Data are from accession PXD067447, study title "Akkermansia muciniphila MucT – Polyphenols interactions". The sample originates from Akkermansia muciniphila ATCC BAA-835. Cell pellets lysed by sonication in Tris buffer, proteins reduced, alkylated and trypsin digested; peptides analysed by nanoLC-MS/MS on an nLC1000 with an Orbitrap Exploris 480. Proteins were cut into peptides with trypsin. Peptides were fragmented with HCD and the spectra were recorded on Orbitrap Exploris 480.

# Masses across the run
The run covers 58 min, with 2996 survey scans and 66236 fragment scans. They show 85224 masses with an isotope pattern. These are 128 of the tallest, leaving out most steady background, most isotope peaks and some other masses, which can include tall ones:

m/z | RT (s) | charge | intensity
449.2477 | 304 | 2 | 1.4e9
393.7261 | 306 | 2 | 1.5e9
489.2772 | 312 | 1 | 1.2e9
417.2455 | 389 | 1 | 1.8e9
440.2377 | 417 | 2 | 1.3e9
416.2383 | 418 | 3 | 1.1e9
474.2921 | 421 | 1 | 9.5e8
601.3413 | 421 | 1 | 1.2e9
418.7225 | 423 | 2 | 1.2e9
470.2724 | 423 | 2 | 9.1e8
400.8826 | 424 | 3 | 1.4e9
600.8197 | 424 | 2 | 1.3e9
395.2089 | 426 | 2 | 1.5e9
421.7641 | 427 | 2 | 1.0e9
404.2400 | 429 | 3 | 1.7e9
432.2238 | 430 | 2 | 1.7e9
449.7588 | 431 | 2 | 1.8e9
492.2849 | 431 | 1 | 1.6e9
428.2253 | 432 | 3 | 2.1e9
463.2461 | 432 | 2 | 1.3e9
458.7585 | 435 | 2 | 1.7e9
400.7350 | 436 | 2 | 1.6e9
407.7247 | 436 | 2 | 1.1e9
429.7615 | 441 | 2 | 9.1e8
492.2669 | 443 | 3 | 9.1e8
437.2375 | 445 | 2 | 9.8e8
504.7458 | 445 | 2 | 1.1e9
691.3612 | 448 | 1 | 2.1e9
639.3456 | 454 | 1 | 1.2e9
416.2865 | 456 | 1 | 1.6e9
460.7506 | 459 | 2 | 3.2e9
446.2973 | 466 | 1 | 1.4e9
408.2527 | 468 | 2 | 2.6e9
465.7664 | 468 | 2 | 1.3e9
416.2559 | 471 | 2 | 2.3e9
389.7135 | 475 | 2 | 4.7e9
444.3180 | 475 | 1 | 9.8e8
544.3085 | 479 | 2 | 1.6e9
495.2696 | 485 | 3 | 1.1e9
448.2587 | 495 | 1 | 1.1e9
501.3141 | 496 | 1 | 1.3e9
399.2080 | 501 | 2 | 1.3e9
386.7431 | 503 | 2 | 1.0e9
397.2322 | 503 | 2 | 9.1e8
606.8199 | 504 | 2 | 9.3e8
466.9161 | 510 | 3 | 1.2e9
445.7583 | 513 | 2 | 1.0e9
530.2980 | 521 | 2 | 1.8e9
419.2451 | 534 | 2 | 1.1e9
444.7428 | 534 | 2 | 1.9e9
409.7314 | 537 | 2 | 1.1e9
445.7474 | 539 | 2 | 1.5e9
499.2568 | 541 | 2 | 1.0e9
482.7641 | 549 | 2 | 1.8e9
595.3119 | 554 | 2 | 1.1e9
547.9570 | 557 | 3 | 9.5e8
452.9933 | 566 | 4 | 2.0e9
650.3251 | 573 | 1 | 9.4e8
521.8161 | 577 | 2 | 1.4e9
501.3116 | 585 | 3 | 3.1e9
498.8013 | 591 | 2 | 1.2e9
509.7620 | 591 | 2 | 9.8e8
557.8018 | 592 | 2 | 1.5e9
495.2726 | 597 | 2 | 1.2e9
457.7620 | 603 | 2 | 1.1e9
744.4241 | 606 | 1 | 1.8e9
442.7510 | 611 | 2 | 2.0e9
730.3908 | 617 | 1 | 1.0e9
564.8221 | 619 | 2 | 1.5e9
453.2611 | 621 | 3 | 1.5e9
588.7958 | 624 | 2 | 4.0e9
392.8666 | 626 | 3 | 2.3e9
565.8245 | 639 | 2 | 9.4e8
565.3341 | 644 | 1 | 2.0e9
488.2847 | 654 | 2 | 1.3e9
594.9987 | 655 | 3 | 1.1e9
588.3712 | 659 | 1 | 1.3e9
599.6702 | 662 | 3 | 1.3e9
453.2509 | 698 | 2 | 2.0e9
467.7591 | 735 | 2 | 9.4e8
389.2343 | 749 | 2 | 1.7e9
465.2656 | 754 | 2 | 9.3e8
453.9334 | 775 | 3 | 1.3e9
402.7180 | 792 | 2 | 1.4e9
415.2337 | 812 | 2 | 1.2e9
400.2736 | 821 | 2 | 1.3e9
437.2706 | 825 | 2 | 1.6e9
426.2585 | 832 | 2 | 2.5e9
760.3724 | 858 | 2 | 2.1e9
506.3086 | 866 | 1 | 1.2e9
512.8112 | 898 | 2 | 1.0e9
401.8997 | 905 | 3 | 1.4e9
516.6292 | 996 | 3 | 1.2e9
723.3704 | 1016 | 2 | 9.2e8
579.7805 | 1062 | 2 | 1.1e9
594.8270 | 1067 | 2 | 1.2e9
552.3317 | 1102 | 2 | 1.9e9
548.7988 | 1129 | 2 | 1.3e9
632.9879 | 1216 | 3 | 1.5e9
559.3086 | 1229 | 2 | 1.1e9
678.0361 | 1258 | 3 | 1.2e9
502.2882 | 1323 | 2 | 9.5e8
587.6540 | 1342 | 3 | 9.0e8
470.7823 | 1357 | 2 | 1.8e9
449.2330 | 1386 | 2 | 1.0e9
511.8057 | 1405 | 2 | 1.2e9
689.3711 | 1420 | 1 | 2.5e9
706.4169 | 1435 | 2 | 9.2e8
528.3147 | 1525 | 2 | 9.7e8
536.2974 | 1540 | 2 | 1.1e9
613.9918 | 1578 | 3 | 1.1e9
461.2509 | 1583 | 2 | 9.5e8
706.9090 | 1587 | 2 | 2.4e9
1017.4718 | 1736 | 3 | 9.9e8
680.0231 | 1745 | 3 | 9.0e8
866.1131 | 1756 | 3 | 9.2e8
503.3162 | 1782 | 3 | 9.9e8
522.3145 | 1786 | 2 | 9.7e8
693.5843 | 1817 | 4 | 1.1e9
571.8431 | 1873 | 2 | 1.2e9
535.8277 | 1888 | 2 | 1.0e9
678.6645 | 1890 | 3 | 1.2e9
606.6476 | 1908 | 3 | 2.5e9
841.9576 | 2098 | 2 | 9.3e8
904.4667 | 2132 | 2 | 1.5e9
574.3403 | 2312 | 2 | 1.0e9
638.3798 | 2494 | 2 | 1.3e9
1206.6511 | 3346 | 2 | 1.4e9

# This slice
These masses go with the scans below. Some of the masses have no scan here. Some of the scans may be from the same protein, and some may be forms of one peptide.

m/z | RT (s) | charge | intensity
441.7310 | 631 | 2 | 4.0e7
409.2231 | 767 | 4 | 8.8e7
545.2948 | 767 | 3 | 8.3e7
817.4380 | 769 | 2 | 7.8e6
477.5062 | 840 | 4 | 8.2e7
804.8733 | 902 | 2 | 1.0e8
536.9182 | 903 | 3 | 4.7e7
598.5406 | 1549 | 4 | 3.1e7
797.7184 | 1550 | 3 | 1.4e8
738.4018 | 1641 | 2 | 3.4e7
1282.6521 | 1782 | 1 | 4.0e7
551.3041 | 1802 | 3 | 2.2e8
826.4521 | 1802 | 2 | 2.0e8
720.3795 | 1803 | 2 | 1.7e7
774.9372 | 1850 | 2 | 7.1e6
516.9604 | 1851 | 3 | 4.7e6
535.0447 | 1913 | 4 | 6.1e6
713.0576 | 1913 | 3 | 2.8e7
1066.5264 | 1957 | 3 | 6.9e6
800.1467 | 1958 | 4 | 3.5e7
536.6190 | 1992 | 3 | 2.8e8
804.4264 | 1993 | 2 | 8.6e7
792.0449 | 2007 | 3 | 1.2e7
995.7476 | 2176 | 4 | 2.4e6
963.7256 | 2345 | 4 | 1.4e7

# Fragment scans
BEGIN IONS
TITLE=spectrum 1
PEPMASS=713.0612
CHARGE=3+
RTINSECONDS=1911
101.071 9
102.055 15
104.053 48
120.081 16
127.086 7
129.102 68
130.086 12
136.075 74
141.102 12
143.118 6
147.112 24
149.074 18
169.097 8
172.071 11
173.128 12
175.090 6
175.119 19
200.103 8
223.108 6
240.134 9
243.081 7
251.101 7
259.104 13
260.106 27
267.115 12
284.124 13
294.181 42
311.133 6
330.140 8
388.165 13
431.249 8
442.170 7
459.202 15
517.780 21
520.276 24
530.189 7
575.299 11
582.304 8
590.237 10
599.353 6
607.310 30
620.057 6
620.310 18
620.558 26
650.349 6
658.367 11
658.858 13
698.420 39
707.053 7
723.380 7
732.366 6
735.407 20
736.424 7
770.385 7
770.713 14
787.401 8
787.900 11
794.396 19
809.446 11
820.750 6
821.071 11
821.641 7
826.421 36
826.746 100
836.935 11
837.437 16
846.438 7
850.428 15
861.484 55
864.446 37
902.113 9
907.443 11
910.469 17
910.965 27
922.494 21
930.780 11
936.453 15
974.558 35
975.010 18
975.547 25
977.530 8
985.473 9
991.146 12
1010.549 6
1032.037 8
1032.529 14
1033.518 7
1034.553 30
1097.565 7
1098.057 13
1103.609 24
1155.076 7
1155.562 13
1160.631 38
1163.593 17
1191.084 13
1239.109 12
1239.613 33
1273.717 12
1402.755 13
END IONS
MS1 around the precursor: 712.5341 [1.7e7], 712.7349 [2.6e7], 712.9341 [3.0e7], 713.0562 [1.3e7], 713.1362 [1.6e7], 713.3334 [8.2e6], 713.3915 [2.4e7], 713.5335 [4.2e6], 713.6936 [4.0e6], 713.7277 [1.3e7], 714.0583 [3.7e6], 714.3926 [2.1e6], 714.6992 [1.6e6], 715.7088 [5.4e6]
Rank 1: SIERLVYLEGIEKSPEFK (prob. 90%)
What each peak is: 102.06 immonium E; 120.08 immonium F; 129.10 y_1-H2O; 130.09 y_1-NH3; 136.08 immonium Y; 147.11 y_1; 173.13 a_2; 294.18 y_2; 431.25 b_7(2+); 517.78 y_9(2+); 520.28 y_4; 582.30 y_10(2+); 599.35 b_5; 607.31 y_5; 698.42 b_6; 707.05 p-H2O(3+); 735.41 y_6; 809.45 b_14(2+); 846.44 y_7-H2O; 861.48 b_7; 864.45 y_7; 922.49 b_16(2+); 974.56 b_8; 977.53 y_8; 1034.55 y_9; 1103.61 b_9; 1160.63 b_10; 1163.59 y_10; 1273.72 b_11; 1402.76 b_12

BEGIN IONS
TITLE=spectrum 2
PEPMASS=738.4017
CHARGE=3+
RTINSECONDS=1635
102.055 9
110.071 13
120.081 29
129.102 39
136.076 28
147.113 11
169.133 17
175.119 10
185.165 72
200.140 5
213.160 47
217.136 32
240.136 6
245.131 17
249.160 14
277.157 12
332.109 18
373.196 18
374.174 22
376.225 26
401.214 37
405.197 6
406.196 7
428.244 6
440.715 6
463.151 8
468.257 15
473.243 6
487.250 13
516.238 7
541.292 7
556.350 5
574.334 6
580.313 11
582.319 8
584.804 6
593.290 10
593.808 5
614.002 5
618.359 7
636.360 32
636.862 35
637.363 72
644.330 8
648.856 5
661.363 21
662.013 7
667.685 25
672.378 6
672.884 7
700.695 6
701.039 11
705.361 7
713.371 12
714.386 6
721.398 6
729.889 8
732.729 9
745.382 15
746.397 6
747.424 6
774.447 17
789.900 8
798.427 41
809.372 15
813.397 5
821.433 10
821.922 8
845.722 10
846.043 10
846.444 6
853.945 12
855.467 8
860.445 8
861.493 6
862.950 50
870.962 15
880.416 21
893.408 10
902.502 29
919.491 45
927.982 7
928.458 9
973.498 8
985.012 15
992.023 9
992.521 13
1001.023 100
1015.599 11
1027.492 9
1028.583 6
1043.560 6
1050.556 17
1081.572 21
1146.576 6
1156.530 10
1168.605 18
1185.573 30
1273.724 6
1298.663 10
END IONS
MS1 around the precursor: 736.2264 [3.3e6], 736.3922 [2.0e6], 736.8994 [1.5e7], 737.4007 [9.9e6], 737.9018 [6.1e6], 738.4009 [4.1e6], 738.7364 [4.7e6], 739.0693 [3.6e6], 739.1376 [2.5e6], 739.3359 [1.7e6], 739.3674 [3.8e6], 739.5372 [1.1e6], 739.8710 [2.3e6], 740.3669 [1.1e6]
Rank 1: LVYLEGIEKSPEFKSMSKK (prob. 99%)
What each peak is: 102.06 immonium E; 120.08 immonium F; 129.10 y_1-H2O; 136.08 immonium Y; 147.11 y_1; 185.17 a_2; 213.16 b_2; 374.17 internal PEF; 376.23 b_3; 406.20 internal YLE; 428.24 y_7(2+); 541.29 y_9(2+); 580.31 y_5; 584.80 y_10(2+); 648.86 y_11(2+); 667.69 y_17(3+); 713.37 y_12(2+); 732.73 p-NH3(3+); 798.43 y_14(2+); 853.95 y_15-H2O(2+); 862.95 y_15(2+); 919.49 y_16(2+); 992.02 y_17-H2O(2+); 992.52 y_17-H2O(2+) M+1; 1001.02 y_17(2+); 1050.56 y_18(2+); 1081.57 y_9; 1168.61 y_10
Likely interfering peptide: SEDMIQISGTVAAR (2+), giving 175.12 y_1; 332.11 b_3; 463.15 b_4; 574.33 y_6; 661.36 y_7; 774.45 y_8; 902.50 y_9

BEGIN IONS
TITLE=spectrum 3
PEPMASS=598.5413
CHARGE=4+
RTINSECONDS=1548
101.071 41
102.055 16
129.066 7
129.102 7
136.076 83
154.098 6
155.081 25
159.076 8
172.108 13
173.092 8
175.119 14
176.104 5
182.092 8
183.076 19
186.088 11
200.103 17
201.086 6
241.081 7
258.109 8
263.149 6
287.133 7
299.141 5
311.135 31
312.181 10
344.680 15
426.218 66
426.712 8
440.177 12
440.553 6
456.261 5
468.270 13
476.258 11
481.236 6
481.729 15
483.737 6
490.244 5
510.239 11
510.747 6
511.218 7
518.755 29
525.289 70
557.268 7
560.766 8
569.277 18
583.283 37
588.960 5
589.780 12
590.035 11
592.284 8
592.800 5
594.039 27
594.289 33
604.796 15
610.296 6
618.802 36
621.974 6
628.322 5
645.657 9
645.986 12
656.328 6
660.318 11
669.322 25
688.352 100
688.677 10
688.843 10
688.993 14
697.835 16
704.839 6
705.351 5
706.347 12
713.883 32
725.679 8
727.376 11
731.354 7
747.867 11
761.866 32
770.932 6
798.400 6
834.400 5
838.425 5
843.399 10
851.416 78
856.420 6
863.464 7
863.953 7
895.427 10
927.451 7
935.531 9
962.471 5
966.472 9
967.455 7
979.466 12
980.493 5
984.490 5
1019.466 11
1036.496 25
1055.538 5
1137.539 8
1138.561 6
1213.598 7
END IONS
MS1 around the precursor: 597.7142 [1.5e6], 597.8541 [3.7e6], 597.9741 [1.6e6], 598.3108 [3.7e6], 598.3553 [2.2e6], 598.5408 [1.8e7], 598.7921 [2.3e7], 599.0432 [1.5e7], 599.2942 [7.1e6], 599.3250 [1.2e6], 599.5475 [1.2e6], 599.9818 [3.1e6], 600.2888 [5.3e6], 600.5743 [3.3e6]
Rank 1: QAQEAVREAAEATGQYYVNHR (prob. 99%)
What each peak is: 101.07 a_1; 102.06 immonium E; 136.08 immonium Y; 155.08 internal AT-H2O; 159.08 internal TG; 172.11 a_2; 173.09 internal AT; 175.12 y_1; 182.09 b_2-H2O; 183.08 b_2-NH3; 186.09 internal GQ; 200.10 b_2; 201.09 internal EA; 258.11 internal QE; 263.15 y_4(2+); 287.13 internal TGQ; 311.14 b_3-NH3; 312.18 y_2; 344.68 y_5(2+); 426.22 y_3; 440.18 b_4-NH3; 481.73 y_7-NH3(2+); 483.74 b_9-NH3(2+); 490.24 y_7(2+); 510.24 b_5-H2O; 511.22 b_5-NH3; 518.76 y_8(2+); 525.29 y_4; 560.77 y_9-NH3(2+); 569.28 y_9(2+); 583.28 b_11-H2O(2+); 588.96 y_15(3+); 592.28 b_11(2+); 594.04 p-H2O(4+); 594.29 p-NH3(4+); 604.80 y_10(2+); 618.80 b_12-H2O(2+); 621.97 y_16(3+); 645.66 y_17(3+); 645.99 y_17(3+) M+1; 660.32 y_11-H2O(2+); 669.32 y_11(2+); 688.35 y_5; 688.68 y_18(3+); 697.84 b_14-H2O(2+); 704.84 y_12(2+); 731.35 y_19(3+); 761.87 b_15-H2O(2+); 834.40 y_6-NH3; 843.40 b_16-H2O(2+); 851.42 y_6; 895.43 b_8-NH3; 966.47 b_9-NH3; 979.47 y_7; 1019.47 y_8-NH3; 1036.50 y_8; 1137.54 y_9

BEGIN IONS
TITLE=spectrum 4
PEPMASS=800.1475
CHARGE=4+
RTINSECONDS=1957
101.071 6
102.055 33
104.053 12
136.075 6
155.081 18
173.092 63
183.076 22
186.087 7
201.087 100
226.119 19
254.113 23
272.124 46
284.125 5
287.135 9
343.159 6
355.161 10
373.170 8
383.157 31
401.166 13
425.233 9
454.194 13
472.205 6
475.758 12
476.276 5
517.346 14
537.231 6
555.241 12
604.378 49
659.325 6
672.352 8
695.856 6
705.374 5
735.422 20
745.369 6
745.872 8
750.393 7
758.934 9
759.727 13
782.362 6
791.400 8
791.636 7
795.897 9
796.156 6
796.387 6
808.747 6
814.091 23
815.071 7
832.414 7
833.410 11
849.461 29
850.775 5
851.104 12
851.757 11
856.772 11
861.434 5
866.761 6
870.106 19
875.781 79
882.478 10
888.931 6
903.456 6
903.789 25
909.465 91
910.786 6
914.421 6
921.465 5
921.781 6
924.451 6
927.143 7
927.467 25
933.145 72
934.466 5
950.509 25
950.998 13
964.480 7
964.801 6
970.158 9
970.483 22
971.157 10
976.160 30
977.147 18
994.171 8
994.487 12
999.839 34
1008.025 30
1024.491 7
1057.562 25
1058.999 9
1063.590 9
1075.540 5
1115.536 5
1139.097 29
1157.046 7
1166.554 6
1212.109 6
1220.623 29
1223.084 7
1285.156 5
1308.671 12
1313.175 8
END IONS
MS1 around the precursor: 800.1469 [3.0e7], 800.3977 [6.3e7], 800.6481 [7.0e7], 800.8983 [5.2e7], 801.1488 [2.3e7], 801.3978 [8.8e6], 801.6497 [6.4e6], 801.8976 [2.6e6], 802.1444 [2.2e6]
Rank 1: EAAEATGQYYVNHRWLGGMLTNMSTIRK (prob. 99%)
What each peak is: 101.07 immonium Q; 102.06 a_1; 104.05 immonium M; 136.08 immonium Y; 173.09 a_2; 183.08 b_2-H2O; 186.09 internal GQ; 201.09 b_2; 254.11 b_3-H2O; 272.12 b_3; 287.14 internal TGQ; 343.16 internal AAEA; 373.17 a_4; 383.16 b_4-H2O; 401.17 b_4; 425.23 y_7(2+); 454.19 b_5-H2O; 472.21 b_5; 475.76 y_8(2+); 517.35 y_4; 555.24 b_6-H2O; 604.38 y_5; 672.35 y_17(3+); 705.37 y_18(3+); 735.42 y_6; 759.73 y_19(3+); 795.90 p-NH3(4+); 814.09 y_20(3+); 849.46 y_7; 856.77 y_21(3+); 875.78 y_22(3+); 882.48 y_15(2+); 909.47 y_23(3+); 933.15 y_24(3+); 950.51 y_8; 951.00 y_16(2+); 976.16 y_25(3+); 999.84 y_26(3+); 1008.03 y_17(2+); 1057.56 y_18(2+); 1059.00 b_19-H2O(2+); 1063.59 y_9; 1115.54 b_20-H2O(2+); 1139.10 y_19(2+); 1166.55 b_21-NH3(2+); 1212.11 y_20-NH3(2+); 1220.62 y_20(2+); 1223.08 b_22-H2O(2+); 1308.67 y_12; 1313.18 y_22(2+)

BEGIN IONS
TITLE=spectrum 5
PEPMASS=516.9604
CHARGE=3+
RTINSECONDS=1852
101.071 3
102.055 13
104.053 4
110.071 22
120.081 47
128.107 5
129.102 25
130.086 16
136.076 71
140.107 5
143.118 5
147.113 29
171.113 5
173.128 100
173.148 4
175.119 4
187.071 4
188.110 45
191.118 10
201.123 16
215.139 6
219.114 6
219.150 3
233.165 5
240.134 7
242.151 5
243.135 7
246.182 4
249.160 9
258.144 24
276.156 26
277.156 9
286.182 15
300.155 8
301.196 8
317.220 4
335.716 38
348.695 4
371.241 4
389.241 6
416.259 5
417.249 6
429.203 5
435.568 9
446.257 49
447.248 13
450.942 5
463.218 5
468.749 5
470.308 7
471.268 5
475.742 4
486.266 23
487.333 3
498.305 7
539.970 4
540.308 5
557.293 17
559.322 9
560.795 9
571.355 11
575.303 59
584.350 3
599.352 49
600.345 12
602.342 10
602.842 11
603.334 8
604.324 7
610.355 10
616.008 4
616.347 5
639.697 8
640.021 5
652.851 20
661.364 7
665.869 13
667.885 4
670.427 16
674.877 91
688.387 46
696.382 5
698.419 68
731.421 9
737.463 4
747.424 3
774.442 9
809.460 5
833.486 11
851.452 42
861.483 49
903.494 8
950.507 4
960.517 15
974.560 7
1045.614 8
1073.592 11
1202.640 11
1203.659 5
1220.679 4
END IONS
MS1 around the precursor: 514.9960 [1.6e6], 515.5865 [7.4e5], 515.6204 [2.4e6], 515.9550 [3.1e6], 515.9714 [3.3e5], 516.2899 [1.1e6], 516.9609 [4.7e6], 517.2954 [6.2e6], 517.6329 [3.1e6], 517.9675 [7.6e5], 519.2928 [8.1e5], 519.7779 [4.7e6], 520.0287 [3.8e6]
Compared with scan 1, the neutral mass is about 588.30 Da lighter. The peaks in common include scan 1's b_5, b_6, b_7, b_8 and y_1. Shifted by that mass: scan 1's y_9 to 446.26 (y_4 here), y_10 to 575.30 (y_5 here).
Rank 1: SIERLVYLEGIEK (prob. 99%)
What each peak is: 102.06 immonium E; 129.10 y_1-H2O; 130.09 y_1-NH3; 136.08 immonium Y; 143.12 internal GI-CO; 147.11 y_1; 171.11 internal GI; 173.13 a_2; 187.07 internal EG; 201.12 b_2; 215.14 internal IE-CO; 243.14 internal IE; 249.16 internal YL-CO; 258.14 y_2-H2O; 276.16 y_2; 277.16 internal YL; 300.16 internal LEG; 389.24 y_3; 446.26 y_4; 463.22 internal YLEG; 486.27 b_4; 498.31 internal ERLV; 557.29 y_5-H2O; 571.36 a_5; 575.30 y_5; 599.35 b_5; 610.36 y_10(2+); 665.87 y_11-H2O(2+); 670.43 a_6; 674.88 y_11(2+); 688.39 y_6; 698.42 b_6; 731.42 y_12(2+); 833.49 a_7; 851.45 y_7; 861.48 b_7; 974.56 b_8

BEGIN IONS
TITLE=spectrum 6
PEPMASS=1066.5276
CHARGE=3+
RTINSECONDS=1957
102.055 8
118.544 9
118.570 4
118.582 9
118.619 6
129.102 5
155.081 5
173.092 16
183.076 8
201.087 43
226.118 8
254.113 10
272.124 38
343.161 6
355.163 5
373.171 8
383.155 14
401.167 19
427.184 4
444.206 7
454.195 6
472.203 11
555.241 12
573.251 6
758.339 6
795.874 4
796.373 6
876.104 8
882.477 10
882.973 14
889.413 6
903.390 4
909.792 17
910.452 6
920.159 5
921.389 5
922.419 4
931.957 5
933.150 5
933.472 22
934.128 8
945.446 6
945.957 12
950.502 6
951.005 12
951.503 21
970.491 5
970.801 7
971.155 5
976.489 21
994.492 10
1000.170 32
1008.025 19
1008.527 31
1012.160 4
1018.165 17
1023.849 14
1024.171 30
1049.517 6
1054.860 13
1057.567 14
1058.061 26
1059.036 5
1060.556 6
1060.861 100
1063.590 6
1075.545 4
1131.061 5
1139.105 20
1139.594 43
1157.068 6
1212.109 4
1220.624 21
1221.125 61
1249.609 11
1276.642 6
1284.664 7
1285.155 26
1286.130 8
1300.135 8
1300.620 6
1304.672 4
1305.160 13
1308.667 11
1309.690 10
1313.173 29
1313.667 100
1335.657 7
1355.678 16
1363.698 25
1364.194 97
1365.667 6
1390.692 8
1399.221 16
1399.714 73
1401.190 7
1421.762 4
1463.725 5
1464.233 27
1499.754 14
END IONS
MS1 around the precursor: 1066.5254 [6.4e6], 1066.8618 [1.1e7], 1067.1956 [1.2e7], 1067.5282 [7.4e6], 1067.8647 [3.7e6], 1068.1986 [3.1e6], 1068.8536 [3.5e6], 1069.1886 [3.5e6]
Same neutral mass as scan 4, in a different charge state and at about the same time. Recurring here: scan 4's y_12, y_15(2+), y_16(2+), y_17(2+), y_18(2+), y_19(2+), y_20(2+) and y_22(2+).
Rank 1: EAAEATGQYYVNHRWLGGMLTNMSTIRK (prob. 99%)
What each peak is: 102.06 a_1; 129.10 y_1-H2O; 173.09 a_2; 183.08 b_2-H2O; 201.09 b_2; 254.11 b_3-H2O; 272.12 b_3; 343.16 internal AAEA; 373.17 a_4; 383.16 b_4-H2O; 401.17 b_4; 444.21 a_5; 454.20 b_5-H2O; 472.20 b_5; 555.24 b_6-H2O; 573.25 b_6; 758.34 b_8; 795.87 b_14(2+); 796.37 b_14(2+) M+1; 882.48 y_15(2+); 882.97 y_15(2+) M+1; 903.39 b_9-H2O; 921.39 b_9; 933.47 y_8-NH3; 945.45 b_16(2+); 950.50 y_8; 951.01 y_16(2+); 951.50 y_16(2+) M+1; 1008.03 y_17(2+); 1008.53 y_17(2+) M+1; 1057.57 y_18(2+); 1058.06 y_18(2+) M+1; 1060.86 p-NH3(3+); 1063.59 y_9; 1139.11 y_19(2+); 1212.11 y_20-NH3(2+); 1220.62 y_20(2+); 1284.66 y_21(2+); 1304.67 y_22-NH3(2+); 1308.67 y_12; 1313.17 y_22(2+); 1363.70 y_23(2+); 1390.69 y_24-NH3(2+); 1399.22 y_24(2+); 1421.76 y_13; 1463.73 y_25(2+)

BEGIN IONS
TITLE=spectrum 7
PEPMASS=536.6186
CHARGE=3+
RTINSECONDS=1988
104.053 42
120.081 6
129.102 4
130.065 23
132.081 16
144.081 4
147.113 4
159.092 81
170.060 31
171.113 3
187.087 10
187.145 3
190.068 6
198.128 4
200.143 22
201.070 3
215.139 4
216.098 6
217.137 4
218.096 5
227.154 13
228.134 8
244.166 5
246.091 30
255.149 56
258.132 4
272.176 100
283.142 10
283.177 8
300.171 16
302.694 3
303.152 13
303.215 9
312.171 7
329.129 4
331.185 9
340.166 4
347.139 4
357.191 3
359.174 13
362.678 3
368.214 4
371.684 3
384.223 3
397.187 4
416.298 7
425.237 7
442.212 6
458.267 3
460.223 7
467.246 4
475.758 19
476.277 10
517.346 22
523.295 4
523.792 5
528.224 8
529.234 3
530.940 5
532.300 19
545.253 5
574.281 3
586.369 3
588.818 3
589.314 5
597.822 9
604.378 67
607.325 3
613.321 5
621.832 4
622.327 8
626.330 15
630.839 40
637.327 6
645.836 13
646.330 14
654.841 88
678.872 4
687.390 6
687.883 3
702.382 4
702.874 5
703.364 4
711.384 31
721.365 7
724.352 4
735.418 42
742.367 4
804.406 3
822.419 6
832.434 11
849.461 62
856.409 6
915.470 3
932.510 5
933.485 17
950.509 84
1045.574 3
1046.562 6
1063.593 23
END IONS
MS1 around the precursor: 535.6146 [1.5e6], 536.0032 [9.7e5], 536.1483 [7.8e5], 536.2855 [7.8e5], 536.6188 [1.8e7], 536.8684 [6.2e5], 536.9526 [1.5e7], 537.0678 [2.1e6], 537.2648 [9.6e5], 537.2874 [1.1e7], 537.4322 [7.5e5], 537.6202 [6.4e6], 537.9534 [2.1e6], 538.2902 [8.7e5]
Against scan 4, the neutral mass is about 1589.73 Da lighter. The peaks in common include scan 4's y_4, y_5, y_6, y_7, y_7(2+), y_8, y_8(2+) and y_9.
Rank 1: WLGGMLTNMSTIRK (prob. 99%)
What each peak is: 104.05 immonium M; 129.10 y_1-H2O; 147.11 y_1; 159.09 immonium W; 171.11 internal LG; 187.15 internal LT-CO; 215.14 internal LT; 216.10 internal TN; 218.10 internal NM-CO; 228.13 internal LGG; 246.09 internal NM; 272.18 a_2; 300.17 b_2; 302.69 y_5(2+); 303.22 y_2; 329.13 internal TNM-H2O; 347.14 internal TNM; 357.19 b_3; 359.17 internal LGGM; 368.21 y_6(2+); 416.30 y_3; 425.24 y_7(2+); 460.22 internal MLTN; 467.25 y_8-NH3(2+); 475.76 y_8(2+); 517.35 y_4; 523.30 y_9-H2O(2+); 523.79 y_9-NH3(2+); 530.94 p-NH3(3+); 532.30 y_9(2+); 545.25 b_5; 586.37 y_5-H2O; 588.82 y_10-H2O(2+); 597.82 y_10(2+); 604.38 y_5; 626.33 y_11(2+); 645.84 y_12-H2O(2+); 646.33 y_12-NH3(2+); 654.84 y_12(2+); 702.38 y_13-H2O(2+); 702.87 y_13-NH3(2+); 711.38 y_13(2+); 735.42 y_6; 832.43 y_7-NH3; 849.46 y_7; 856.41 b_8-NH3; 933.49 y_8-NH3; 950.51 y_8; 1045.57 y_9-H2O; 1046.56 y_9-NH3; 1063.59 y_9

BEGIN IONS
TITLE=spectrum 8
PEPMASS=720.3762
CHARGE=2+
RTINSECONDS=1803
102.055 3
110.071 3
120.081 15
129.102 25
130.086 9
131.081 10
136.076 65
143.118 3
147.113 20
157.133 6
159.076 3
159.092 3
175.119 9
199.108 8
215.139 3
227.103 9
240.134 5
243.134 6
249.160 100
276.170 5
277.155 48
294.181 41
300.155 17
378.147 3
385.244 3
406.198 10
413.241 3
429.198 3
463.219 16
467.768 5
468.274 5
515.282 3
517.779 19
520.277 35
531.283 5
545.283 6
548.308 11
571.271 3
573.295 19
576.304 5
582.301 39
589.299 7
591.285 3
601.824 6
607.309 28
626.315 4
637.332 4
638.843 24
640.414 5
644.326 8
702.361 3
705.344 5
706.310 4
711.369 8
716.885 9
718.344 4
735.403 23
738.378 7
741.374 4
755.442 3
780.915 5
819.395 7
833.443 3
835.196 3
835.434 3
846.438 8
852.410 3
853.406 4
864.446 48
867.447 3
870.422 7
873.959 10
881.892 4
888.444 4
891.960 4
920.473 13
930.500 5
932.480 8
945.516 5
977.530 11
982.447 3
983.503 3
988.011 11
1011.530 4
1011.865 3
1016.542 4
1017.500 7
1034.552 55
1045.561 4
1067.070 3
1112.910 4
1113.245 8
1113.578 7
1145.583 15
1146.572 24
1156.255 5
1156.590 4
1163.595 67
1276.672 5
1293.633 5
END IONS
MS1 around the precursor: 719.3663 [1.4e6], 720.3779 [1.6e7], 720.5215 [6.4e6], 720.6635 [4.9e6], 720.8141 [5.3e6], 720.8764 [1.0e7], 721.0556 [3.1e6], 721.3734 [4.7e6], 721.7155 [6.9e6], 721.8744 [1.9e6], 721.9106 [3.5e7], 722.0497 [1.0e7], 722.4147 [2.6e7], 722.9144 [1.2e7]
Compared with scan 1, the neutral mass is about 697.42 Da lighter. Shared peaks include scan 1's y_5, y_6, y_7, y_8, y_9, y_9(2+), y_10 and y_10(2+). Shifted by that mass: that scan's b_11 to 576.30 (b_5 here), b_12 to 705.34 (b_6 here).
Rank 1: YLEGIEKSPEFK (prob. 99%)
What each peak is: 102.06 immonium E; 120.08 immonium F; 129.10 y_1-H2O; 130.09 y_1-NH3; 136.08 immonium Y; 147.11 y_1; 199.11 internal PE-CO; 215.14 internal LE-CO; 227.10 internal PE; 243.13 internal LE; 249.16 a_2; 276.17 y_2-H2O; 277.16 b_2; 294.18 y_2; 300.16 internal LEG; 406.20 b_3; 413.24 internal LEGI; 429.20 internal EGIE; 463.22 b_4; 517.78 y_9(2+); 520.28 y_4; 548.31 a_5; 573.30 y_10-H2O(2+); 576.30 b_5; 582.30 y_10(2+); 589.30 y_5-H2O; 607.31 y_5; 638.84 y_11(2+); 705.34 b_6; 711.37 p-H2O(2+); 735.40 y_6; 833.44 b_7; 846.44 y_7-H2O; 864.45 y_7; 920.47 b_8; 977.53 y_8; 1016.54 y_9-H2O; 1034.55 y_9; 1145.58 y_10-H2O; 1146.57 b_10; 1163.60 y_10; 1276.67 y_11; 1293.63 b_11

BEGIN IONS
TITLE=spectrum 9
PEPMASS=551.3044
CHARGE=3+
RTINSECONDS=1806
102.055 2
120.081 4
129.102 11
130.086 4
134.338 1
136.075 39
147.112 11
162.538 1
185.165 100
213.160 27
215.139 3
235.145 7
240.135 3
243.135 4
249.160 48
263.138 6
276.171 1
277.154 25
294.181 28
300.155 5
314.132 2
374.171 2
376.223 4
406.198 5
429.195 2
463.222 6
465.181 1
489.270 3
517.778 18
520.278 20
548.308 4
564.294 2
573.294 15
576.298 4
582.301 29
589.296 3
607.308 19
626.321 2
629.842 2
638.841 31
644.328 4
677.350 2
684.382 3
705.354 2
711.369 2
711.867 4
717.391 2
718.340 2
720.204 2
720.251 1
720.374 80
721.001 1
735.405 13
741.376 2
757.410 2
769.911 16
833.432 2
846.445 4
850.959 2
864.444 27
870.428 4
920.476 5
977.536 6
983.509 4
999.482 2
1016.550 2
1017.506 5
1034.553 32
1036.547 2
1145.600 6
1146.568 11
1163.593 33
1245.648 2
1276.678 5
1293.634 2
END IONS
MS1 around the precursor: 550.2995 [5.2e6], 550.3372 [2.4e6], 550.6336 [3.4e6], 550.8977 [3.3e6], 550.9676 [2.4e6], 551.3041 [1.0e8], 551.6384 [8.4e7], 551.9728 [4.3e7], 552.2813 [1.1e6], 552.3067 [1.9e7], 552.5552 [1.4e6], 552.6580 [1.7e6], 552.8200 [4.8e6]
Relative to scan 8, this peptide measures about 212.15 Da heavier. The two peak together, so the shorter may have broken off the longer in the ion source. Shared peaks include scan 8's y_7, y_8, y_9, y_9(2+), y_10, y_10(2+), y_11 and y_11(2+).
Rank 1: LVYLEGIEKSPEFK (prob. 99%)
What each peak is: 102.06 immonium E; 120.08 immonium F; 129.10 y_1-H2O; 130.09 y_1-NH3; 136.08 immonium Y; 147.11 y_1; 185.17 a_2; 213.16 b_2; 215.14 internal LE-CO; 235.15 internal VY-CO; 243.14 internal LE; 263.14 internal VY; 276.17 y_2-H2O; 277.15 y_2-NH3; 294.18 y_2; 300.16 internal LEG; 314.13 internal SPE; 374.17 internal PEF; 376.22 b_3; 406.20 y_3-NH3; 429.20 internal EGIE; 463.22 internal YLEG; 489.27 y_8(2+); 517.78 y_9(2+); 520.28 y_4; 573.29 y_10-H2O(2+); 582.30 y_10(2+); 589.30 y_5-H2O; 607.31 y_5; 629.84 y_11-H2O(2+); 638.84 y_11(2+); 711.37 y_12-H2O(2+); 711.87 y_12-NH3(2+); 717.39 y_6-H2O; 720.37 y_12(2+); 735.41 y_6; 769.91 y_13(2+); 864.44 y_7; 977.54 y_8; 1016.55 y_9-H2O; 1034.55 y_9; 1146.57 y_10-NH3; 1163.59 y_10; 1276.68 y_11

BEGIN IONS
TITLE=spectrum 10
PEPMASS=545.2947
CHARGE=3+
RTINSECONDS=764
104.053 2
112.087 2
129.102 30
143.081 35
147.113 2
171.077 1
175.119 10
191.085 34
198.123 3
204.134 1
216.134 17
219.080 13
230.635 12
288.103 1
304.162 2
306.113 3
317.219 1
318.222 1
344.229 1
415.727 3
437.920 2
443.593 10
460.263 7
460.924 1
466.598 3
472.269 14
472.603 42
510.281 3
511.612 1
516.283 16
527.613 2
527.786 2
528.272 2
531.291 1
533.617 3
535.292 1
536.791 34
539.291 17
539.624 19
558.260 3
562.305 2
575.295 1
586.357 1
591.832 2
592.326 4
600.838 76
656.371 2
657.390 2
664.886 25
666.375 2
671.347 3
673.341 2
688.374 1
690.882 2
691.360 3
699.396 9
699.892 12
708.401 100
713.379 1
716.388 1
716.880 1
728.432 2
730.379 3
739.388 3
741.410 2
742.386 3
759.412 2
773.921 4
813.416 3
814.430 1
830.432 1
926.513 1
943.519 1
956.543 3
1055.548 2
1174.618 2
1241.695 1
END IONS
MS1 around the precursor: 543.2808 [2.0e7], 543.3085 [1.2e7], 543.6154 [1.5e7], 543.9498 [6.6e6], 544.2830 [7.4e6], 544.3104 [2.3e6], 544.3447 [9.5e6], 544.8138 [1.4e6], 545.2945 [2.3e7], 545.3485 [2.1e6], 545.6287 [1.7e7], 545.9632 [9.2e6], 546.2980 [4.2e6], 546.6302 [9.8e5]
Rank 1: SMSKKELAALDRER (prob. 99%)
What each peak is: 104.05 immonium M; 112.09 immonium R-NH3; 143.08 internal AA; 175.12 y_1; 191.09 a_2; 198.12 internal SK-H2O; 216.13 internal SK; 219.08 b_2; 230.64 y_3(2+); 288.10 b_3-H2O; 304.16 y_2; 306.11 b_3; 344.23 internal SKK; 415.73 y_7(2+); 443.59 y_11(3+); 460.26 y_3; 472.27 y_8(2+); 472.60 y_12(3+); 516.28 y_13(3+); 527.79 y_9-H2O(2+); 528.27 y_9-NH3(2+); 536.79 y_9(2+); 539.29 p-H2O(3+); 539.62 p-NH3(3+); 558.26 y_4-NH3; 562.31 b_5; 575.30 y_4; 591.83 y_10-H2O(2+); 592.33 y_10-NH3(2+); 600.84 y_10(2+); 656.37 y_11-NH3(2+); 664.89 y_11(2+); 671.35 y_5-NH3; 688.37 y_5; 699.40 y_12-H2O(2+); 699.89 y_12-NH3(2+); 708.40 y_12(2+); 730.38 b_13(2+); 742.39 y_6-NH3; 759.41 y_6; 773.92 y_13(2+); 813.42 y_7-NH3; 926.51 y_8-NH3; 1055.55 y_9-NH3; 1174.62 b_11

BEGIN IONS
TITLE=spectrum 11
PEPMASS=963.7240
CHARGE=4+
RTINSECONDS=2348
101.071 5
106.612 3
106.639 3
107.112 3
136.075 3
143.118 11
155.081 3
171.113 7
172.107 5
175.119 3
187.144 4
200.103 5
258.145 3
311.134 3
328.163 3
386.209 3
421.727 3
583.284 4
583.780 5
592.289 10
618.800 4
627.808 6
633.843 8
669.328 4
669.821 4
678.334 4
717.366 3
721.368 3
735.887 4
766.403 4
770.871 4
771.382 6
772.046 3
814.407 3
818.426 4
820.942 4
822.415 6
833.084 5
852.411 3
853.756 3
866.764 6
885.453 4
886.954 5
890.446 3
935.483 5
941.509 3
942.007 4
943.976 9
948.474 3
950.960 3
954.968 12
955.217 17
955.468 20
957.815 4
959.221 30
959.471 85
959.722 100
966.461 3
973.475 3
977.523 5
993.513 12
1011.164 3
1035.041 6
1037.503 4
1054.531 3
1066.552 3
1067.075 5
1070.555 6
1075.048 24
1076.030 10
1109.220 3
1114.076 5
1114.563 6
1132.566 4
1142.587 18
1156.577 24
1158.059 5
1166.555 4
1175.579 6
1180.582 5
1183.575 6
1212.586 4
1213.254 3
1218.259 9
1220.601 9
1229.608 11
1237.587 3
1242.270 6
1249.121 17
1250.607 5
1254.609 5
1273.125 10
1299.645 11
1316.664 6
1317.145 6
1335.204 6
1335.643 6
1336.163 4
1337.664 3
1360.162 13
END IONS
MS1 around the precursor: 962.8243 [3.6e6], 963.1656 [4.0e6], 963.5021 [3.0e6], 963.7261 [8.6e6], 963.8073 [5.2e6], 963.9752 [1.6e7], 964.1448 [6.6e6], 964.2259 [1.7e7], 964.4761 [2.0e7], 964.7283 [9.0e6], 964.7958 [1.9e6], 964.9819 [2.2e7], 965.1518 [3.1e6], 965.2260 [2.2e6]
Against scan 3, this peptide measures about 1460.73 Da heavier. Recurring here: that scan's b_2, b_11(2+) and y_1. Shifted by that mass, divided by the ion's charge: that scan's y_4(2+) to 993.51 (y_17(2+) here), y_5(2+) to 1075.05 (y_18(2+) here), y_7(2+) to 1220.60 (y_20(2+) here), y_8(2+) to 1249.12 (y_21(2+) here), y_9(2+) to 1299.65 (y_22(2+) here).
Rank 1: QAQEAVREAAEATGQYYVNHRWLGGMLTNMSTIR (prob. 99%)
What each peak is: 101.07 a_1; 136.08 immonium Y; 143.12 internal AV-CO; 171.11 internal AV; 172.11 a_2; 175.12 y_1; 200.10 b_2; 311.13 b_3-NH3; 328.16 b_3; 583.28 b_11-H2O(2+); 583.78 b_11-NH3(2+); 592.29 b_11(2+); 618.80 b_12-H2O(2+); 627.81 b_12(2+); 669.33 b_13-H2O(2+); 669.82 b_13-NH3(2+); 678.33 b_13(2+); 721.37 y_6; 770.87 b_15(2+); 771.38 y_19(3+); 818.43 y_14(2+); 822.42 y_7; 833.08 y_21(3+); 852.41 b_16(2+); 853.76 b_22(3+); 866.76 y_22(3+); 886.95 y_15(2+); 890.45 y_23(3+); 943.98 y_16(2+); 959.22 p-H2O(4+); 959.47 p-NH3(4+); 959.72 p-NH3(4+) M+1; 966.46 b_9-NH3; 993.51 y_17(2+); 1037.50 b_10-NH3; 1054.53 b_10; 1066.55 y_9; 1075.05 y_18(2+); 1132.57 y_30(3+); 1156.58 y_19(2+); 1166.56 b_11-NH3; 1175.58 y_31(3+); 1180.58 y_11; 1183.58 b_11; 1218.26 y_32(3+); 1220.60 y_20(2+); 1237.59 b_12-NH3; 1249.12 y_21(2+); 1254.61 b_12; 1299.65 y_22(2+); 1337.66 b_13-H2O

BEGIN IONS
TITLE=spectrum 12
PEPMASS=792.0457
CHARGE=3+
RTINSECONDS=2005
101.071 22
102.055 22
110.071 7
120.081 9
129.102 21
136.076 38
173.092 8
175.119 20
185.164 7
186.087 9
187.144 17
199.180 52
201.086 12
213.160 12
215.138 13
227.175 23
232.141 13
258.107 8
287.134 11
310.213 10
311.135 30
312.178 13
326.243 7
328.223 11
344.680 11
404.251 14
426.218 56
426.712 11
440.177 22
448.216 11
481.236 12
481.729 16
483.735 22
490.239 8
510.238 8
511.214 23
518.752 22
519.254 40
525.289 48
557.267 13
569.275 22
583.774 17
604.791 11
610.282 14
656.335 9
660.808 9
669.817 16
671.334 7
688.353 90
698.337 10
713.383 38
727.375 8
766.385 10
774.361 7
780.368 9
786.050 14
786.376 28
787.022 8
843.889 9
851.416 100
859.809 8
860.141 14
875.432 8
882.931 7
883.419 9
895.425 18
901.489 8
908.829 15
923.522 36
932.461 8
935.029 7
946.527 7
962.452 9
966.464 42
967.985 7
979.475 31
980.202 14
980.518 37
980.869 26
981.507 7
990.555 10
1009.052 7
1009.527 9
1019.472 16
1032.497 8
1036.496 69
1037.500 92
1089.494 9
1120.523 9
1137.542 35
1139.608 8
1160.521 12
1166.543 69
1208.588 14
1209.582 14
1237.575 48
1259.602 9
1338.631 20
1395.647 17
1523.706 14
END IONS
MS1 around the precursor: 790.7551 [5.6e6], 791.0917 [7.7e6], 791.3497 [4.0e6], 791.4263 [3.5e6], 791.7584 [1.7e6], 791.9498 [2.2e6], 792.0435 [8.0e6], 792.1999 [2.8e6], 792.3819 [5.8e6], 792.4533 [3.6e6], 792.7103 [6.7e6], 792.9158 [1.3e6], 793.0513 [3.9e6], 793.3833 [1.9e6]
Relative to scan 3, the neutral mass is about 17.02 Da lighter. Shared peaks include that scan's y_6, y_7, y_7(2+), y_8, y_8(2+), y_9, y_9(2+) and y_10(2+). Shifted by that mass, divided by the ion's charge: scan 3's b_11(2+) to 583.77.
Rank 1: [-17.0265]-QAQEAVREAAEATGQYYVNHR (prob. 99%)
What each peak is: 101.07 immonium Q; 102.06 immonium E; 110.07 immonium H; 136.08 immonium Y; 173.09 internal AT; 175.12 y_1; 186.09 internal GQ; 201.09 internal EA; 258.11 internal QE; 287.13 internal TGQ; 311.14 b_3; 312.18 y_2; 344.68 y_5(2+); 426.22 y_3; 440.18 b_4; 448.22 b_8(2+); 481.73 y_7-NH3(2+); 483.74 b_9(2+); 490.24 y_7(2+); 510.24 y_8-NH3(2+); 511.21 b_5; 518.75 y_8(2+); 519.25 b_10(2+); 525.29 y_4; 569.28 y_9(2+); 583.77 b_11(2+); 604.79 y_10(2+); 610.28 b_6; 660.81 b_13-H2O(2+); 669.82 b_13(2+); 688.35 y_5; 766.39 b_7; 843.89 b_16(2+); 851.42 y_6; 882.93 y_15(2+); 895.43 b_8; 932.46 y_16(2+); 962.45 y_7-NH3; 966.46 b_9; 967.99 y_17(2+); 979.48 y_7; 1032.50 y_18(2+); 1036.50 y_8; 1037.50 b_10; 1120.52 y_9-NH3; 1137.54 y_9; 1166.54 b_11; 1208.59 y_10; 1209.58 a_12; 1237.58 b_12; 1338.63 b_13; 1395.65 b_14; 1523.71 b_15
Likely interfering peptide: IITLFGGLDQKGMPTNKLVSKPLPPDLGSK (4+), giving 227.18 b_2; 328.22 b_3; 404.25 y_4; 713.38 y_7; 923.52 y_9

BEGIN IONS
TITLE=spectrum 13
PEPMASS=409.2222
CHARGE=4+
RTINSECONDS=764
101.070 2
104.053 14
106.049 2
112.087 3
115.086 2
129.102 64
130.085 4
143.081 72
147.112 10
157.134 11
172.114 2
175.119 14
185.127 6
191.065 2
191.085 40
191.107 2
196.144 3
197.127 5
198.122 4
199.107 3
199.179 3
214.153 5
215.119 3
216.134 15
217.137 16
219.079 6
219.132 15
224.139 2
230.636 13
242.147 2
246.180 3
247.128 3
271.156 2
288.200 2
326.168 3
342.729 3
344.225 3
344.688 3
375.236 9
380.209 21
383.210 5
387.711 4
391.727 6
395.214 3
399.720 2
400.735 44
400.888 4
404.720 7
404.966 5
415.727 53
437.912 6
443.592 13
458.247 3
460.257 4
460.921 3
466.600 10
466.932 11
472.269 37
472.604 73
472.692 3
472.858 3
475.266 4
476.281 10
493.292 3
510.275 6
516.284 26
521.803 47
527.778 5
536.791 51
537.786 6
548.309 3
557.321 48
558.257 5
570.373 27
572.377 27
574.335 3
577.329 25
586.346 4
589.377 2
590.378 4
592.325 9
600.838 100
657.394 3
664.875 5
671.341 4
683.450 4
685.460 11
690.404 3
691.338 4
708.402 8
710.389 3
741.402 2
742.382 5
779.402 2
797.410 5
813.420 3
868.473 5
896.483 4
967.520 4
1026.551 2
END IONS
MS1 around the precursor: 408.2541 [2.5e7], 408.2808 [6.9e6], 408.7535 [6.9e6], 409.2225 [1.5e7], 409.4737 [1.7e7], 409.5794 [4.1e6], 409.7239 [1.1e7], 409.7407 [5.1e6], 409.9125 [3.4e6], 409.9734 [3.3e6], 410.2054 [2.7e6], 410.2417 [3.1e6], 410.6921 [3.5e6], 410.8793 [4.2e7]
Same neutral mass as scan 10, in a different charge state and at about the same time. Recurring here: that scan's y_7(2+), y_8(2+), y_9(2+), y_10(2+), y_11(3+), y_12(2+), y_12(3+) and y_13(3+).
Rank 1: SMSKKELAALDRER (prob. 99%)
What each peak is: 104.05 immonium M; 112.09 immonium R-NH3; 115.09 internal AA-CO; 143.08 internal AA; 157.13 internal LA-CO; 175.12 y_1; 185.13 internal LA; 191.09 a_2; 198.12 internal SK-H2O; 216.13 internal SK; 219.08 b_2; 230.64 y_3(2+); 344.69 y_5(2+); 380.21 y_6(2+); 404.72 p-H2O(4+); 404.97 p-NH3(4+); 415.73 y_7(2+); 443.59 y_11(3+); 460.26 y_3; 472.27 y_8(2+); 472.60 y_12(3+); 475.27 internal MSKK; 516.28 y_13(3+); 536.79 y_9(2+); 558.26 y_4-NH3; 592.33 y_10-NH3(2+); 600.84 y_10(2+); 671.34 y_5-NH3; 691.34 b_6; 708.40 y_12(2+); 741.40 y_6-H2O; 742.38 y_6-NH3; 813.42 y_7-NH3

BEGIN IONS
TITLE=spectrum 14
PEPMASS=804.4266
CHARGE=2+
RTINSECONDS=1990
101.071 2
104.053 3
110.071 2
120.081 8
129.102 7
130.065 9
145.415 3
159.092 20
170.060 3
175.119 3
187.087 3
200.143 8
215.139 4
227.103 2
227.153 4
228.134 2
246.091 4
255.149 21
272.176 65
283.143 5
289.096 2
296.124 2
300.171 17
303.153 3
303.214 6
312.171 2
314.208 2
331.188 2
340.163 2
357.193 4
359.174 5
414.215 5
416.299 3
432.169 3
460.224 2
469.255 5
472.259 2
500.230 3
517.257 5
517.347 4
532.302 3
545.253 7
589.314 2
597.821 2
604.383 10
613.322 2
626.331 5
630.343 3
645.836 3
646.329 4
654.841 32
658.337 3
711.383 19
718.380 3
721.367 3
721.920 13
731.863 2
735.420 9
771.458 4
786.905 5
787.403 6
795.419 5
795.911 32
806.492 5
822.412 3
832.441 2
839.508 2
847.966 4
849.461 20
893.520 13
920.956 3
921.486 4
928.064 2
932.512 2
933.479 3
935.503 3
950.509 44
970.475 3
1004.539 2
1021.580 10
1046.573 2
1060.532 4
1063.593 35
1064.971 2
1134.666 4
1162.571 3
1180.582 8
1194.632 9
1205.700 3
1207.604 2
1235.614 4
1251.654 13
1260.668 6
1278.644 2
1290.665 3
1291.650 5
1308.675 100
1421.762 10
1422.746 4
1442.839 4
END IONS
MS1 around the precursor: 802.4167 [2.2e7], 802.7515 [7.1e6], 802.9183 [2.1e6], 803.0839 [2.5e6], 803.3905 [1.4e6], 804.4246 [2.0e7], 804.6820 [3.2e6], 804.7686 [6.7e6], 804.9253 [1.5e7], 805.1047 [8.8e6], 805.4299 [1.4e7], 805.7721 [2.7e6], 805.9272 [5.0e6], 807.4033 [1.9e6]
The same neutral mass as scan 7, at another charge and at about the same time. Shared peaks include that scan's y_7, y_8, y_9, y_9(2+), y_10(2+), y_11(2+), y_12(2+) and y_13(2+).
Rank 1: WLGGMLTNMSTIRK (prob. 99%)
What each peak is: 104.05 immonium M; 129.10 y_1-H2O; 159.09 immonium W; 215.14 internal LT; 228.13 internal LGG; 246.09 internal NM; 272.18 a_2; 300.17 b_2; 303.21 y_2; 357.19 b_3; 359.17 internal LGGM; 414.22 b_4; 416.30 y_3; 460.22 internal MLTN; 517.26 a_5; 517.35 y_4; 532.30 y_9(2+); 545.25 b_5; 597.82 y_10(2+); 604.38 y_5; 626.33 y_11(2+); 630.34 a_6; 645.84 y_12-H2O(2+); 646.33 y_12-NH3(2+); 654.84 y_12(2+); 658.34 b_6; 711.38 y_13(2+); 735.42 y_6; 795.42 p-H2O(2+); 795.91 p-NH3(2+); 832.44 y_7-NH3; 849.46 y_7; 933.48 y_8-NH3; 950.51 y_8; 1046.57 y_9-NH3; 1063.59 y_9; 1194.63 y_10; 1251.65 y_11; 1290.67 y_12-H2O; 1291.65 y_12-NH3; 1308.68 y_12; 1421.76 y_13
Likely interfering peptide: ELAEKFPSSAFALQSGGYLLRK (3+), giving 718.38 b_6; 806.49 y_7; 893.52 y_8; 1021.58 y_9; 1060.53 b_10; 1134.67 y_10; 1205.70 y_11; 1207.60 b_11; 1278.64 b_12

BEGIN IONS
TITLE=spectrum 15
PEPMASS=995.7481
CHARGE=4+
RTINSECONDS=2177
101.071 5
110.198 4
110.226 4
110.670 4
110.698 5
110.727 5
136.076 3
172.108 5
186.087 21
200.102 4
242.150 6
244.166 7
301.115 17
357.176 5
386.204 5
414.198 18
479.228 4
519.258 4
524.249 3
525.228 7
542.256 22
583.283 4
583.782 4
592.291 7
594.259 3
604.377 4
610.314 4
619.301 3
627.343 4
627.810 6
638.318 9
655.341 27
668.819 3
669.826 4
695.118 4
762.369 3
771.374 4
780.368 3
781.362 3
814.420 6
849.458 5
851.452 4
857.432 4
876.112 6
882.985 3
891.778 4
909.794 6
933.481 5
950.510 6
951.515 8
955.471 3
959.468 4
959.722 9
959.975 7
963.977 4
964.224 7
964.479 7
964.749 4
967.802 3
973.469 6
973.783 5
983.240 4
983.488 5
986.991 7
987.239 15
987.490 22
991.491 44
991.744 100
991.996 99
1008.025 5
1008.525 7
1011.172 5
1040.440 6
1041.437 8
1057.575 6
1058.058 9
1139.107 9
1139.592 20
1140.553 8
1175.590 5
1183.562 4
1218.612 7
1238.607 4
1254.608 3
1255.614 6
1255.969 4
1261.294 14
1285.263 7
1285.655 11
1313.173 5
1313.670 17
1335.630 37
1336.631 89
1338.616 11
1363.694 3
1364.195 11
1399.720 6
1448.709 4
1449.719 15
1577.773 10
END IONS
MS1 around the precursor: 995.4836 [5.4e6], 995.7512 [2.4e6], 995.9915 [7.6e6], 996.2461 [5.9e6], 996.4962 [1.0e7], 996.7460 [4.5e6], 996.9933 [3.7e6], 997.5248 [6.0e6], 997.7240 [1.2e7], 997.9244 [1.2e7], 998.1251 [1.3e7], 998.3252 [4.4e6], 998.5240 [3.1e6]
Against scan 11, the neutral mass is about 128.10 Da heavier. The peaks in common include scan 11's b_2, b_11, b_11(2+), b_12 and b_12(2+). Moved by the same mass, divided by the ion's charge: scan 11's y_6 to 849.46 (y_7 here), y_7 to 950.51 (y_8 here), y_16(2+) to 1008.03 (y_17(2+) here), y_17(2+) to 1057.58 (y_18(2+) here), y_18(2+) to 1139.11 (y_19(2+) here).
Rank 1: QAQEAVREAAEATGQYYVNHRWLGGMLTNMSTIRK (prob. 90%)
What each peak is: 101.07 a_1; 136.08 immonium Y; 172.11 a_2; 200.10 b_2; 519.26 b_10-NH3(2+); 583.28 b_11-H2O(2+); 583.78 b_11-NH3(2+); 592.29 b_11(2+); 604.38 y_5; 619.30 b_12-NH3(2+); 627.81 b_12(2+); 669.83 b_13-NH3(2+); 762.37 b_15-NH3(2+); 849.46 y_7; 933.48 y_8-NH3; 950.51 y_8; 983.49 b_9; 991.49 p-NH3(4+); 991.74 p-NH3(4+) M+1; 992.00 p-NH3(4+) M+2; 1008.03 y_17(2+); 1008.53 y_17(2+) M+1; 1057.58 y_18(2+); 1139.11 y_19(2+); 1183.56 b_11; 1254.61 b_12; 1313.17 y_22(2+); 1336.63 b_23(2+); 1338.62 b_13-NH3; 1363.69 y_23(2+)

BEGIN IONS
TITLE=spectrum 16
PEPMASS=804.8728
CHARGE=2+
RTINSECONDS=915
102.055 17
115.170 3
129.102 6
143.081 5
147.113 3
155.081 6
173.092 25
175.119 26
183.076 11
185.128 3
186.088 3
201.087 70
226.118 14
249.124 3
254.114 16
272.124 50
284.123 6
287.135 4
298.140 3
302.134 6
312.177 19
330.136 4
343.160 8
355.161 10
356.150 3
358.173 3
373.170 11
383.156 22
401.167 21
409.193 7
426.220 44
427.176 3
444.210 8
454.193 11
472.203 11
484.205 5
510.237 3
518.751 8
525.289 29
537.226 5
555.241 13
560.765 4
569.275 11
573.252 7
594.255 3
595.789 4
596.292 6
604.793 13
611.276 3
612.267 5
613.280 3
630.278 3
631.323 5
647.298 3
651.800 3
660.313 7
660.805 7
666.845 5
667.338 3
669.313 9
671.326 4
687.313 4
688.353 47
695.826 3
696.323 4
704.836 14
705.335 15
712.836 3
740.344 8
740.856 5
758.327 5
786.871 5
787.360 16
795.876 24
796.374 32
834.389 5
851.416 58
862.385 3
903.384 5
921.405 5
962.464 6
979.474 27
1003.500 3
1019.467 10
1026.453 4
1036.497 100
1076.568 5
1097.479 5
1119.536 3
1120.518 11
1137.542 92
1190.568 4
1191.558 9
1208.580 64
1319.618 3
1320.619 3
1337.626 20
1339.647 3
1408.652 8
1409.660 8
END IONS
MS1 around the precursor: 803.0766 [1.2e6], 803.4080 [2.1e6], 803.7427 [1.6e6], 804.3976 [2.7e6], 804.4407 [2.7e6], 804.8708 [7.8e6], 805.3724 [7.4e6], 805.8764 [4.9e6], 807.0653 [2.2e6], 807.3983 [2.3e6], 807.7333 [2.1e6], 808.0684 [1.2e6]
Relative to scan 3, this peptide measures about 782.41 Da lighter. Recurring here: that scan's y_7, y_8, y_8(2+), y_9, y_9(2+), y_10(2+), y_11(2+) and y_12(2+).
Rank 1: EAAEATGQYYVNHR (prob. 99%)
What each peak is: 102.06 a_1; 143.08 internal AA; 173.09 a_2; 175.12 y_1; 183.08 b_2-H2O; 186.09 internal GQ; 201.09 b_2; 254.11 b_3-H2O; 272.12 b_3; 284.12 internal EAT-H2O; 287.14 internal TGQ; 302.13 internal EAT; 312.18 y_2; 343.16 internal AAEA; 358.17 internal ATGQ; 373.17 a_4; 383.16 b_4-H2O; 401.17 b_4; 409.19 y_3-NH3; 426.22 y_3; 444.21 a_5; 454.19 b_5-H2O; 472.20 b_5; 510.24 y_8-NH3(2+); 518.75 y_8(2+); 525.29 y_4; 555.24 b_6-H2O; 560.77 y_9-NH3(2+); 569.28 y_9(2+); 573.25 b_6; 595.79 y_10-H2O(2+); 604.79 y_10(2+); 612.27 b_7-H2O; 630.28 b_7; 660.31 y_11-H2O(2+); 660.81 y_11-NH3(2+); 669.31 y_11(2+); 671.33 y_5-NH3; 688.35 y_5; 695.83 y_12-H2O(2+); 696.32 y_12-NH3(2+); 704.84 y_12(2+); 705.34 y_12(2+) M+1; 758.33 b_8; 834.39 y_6-NH3; 851.42 y_6; 903.38 b_9-H2O; 979.47 y_7; 1019.47 y_8-NH3; 1036.50 y_8; 1119.54 y_9-H2O; 1120.52 y_9-NH3; 1137.54 y_9; 1190.57 y_10-H2O; 1191.56 y_10-NH3; 1208.58 y_10; 1319.62 y_11-H2O; 1320.62 y_11-H2O M+1; 1337.63 y_11; 1408.65 y_12; 1409.66 y_12 M+1

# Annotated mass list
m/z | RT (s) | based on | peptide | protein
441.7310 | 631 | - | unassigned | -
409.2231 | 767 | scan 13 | SMSKKELAALDRER | rpsB
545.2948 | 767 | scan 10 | SMSKKELAALDRER | rpsB
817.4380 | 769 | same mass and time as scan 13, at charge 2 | SMSKKELAALDRER | rpsB
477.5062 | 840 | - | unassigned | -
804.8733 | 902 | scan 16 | EAAEATGQYYVNHR | rpsB
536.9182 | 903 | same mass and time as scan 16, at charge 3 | EAAEATGQYYVNHR | rpsB
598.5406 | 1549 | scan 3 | QAQEAVREAAEATGQYYVNHR | rpsB
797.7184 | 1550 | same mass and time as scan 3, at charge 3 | QAQEAVREAAEATGQYYVNHR | rpsB
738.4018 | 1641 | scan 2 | LVYLEGIEKSPEFKSMSKK | rpsB
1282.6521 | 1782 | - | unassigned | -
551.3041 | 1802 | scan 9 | LVYLEGIEKSPEFK | rpsB
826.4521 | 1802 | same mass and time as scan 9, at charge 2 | LVYLEGIEKSPEFK | rpsB
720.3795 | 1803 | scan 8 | YLEGIEKSPEFK | rpsB
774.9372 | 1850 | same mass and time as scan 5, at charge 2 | SIERLVYLEGIEK | rpsB
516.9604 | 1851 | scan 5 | SIERLVYLEGIEK | rpsB
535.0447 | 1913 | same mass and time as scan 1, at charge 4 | SIERLVYLEGIEKSPEFK | rpsB
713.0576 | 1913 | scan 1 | SIERLVYLEGIEKSPEFK | rpsB
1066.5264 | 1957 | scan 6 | EAAEATGQYYVNHRWLGGMLTNMSTIRK | rpsB
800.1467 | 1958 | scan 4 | EAAEATGQYYVNHRWLGGMLTNMSTIRK | rpsB
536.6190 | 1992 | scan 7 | WLGGMLTNMSTIRK | rpsB
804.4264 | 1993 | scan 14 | WLGGMLTNMSTIRK | rpsB
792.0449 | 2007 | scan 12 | [-17.0265]-QAQEAVREAAEATGQYYVNHR | rpsB
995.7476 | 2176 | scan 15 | QAQEAVREAAEATGQYYVNHRWLGGMLTNMSTIRK | rpsB
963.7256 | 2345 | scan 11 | QAQEAVREAAEATGQYYVNHRWLGGMLTNMSTIR | rpsB

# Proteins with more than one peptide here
- Scans 1, 2, 3, 4, 5, 6, 7, 8, 9, 10, 11, 12, 13, 14, 15 and 16: 12 peptides of Small ribosomal subunit protein uS2 (rpsB, B2UPX6). These scans cover residues 75-141 of its 231 residues.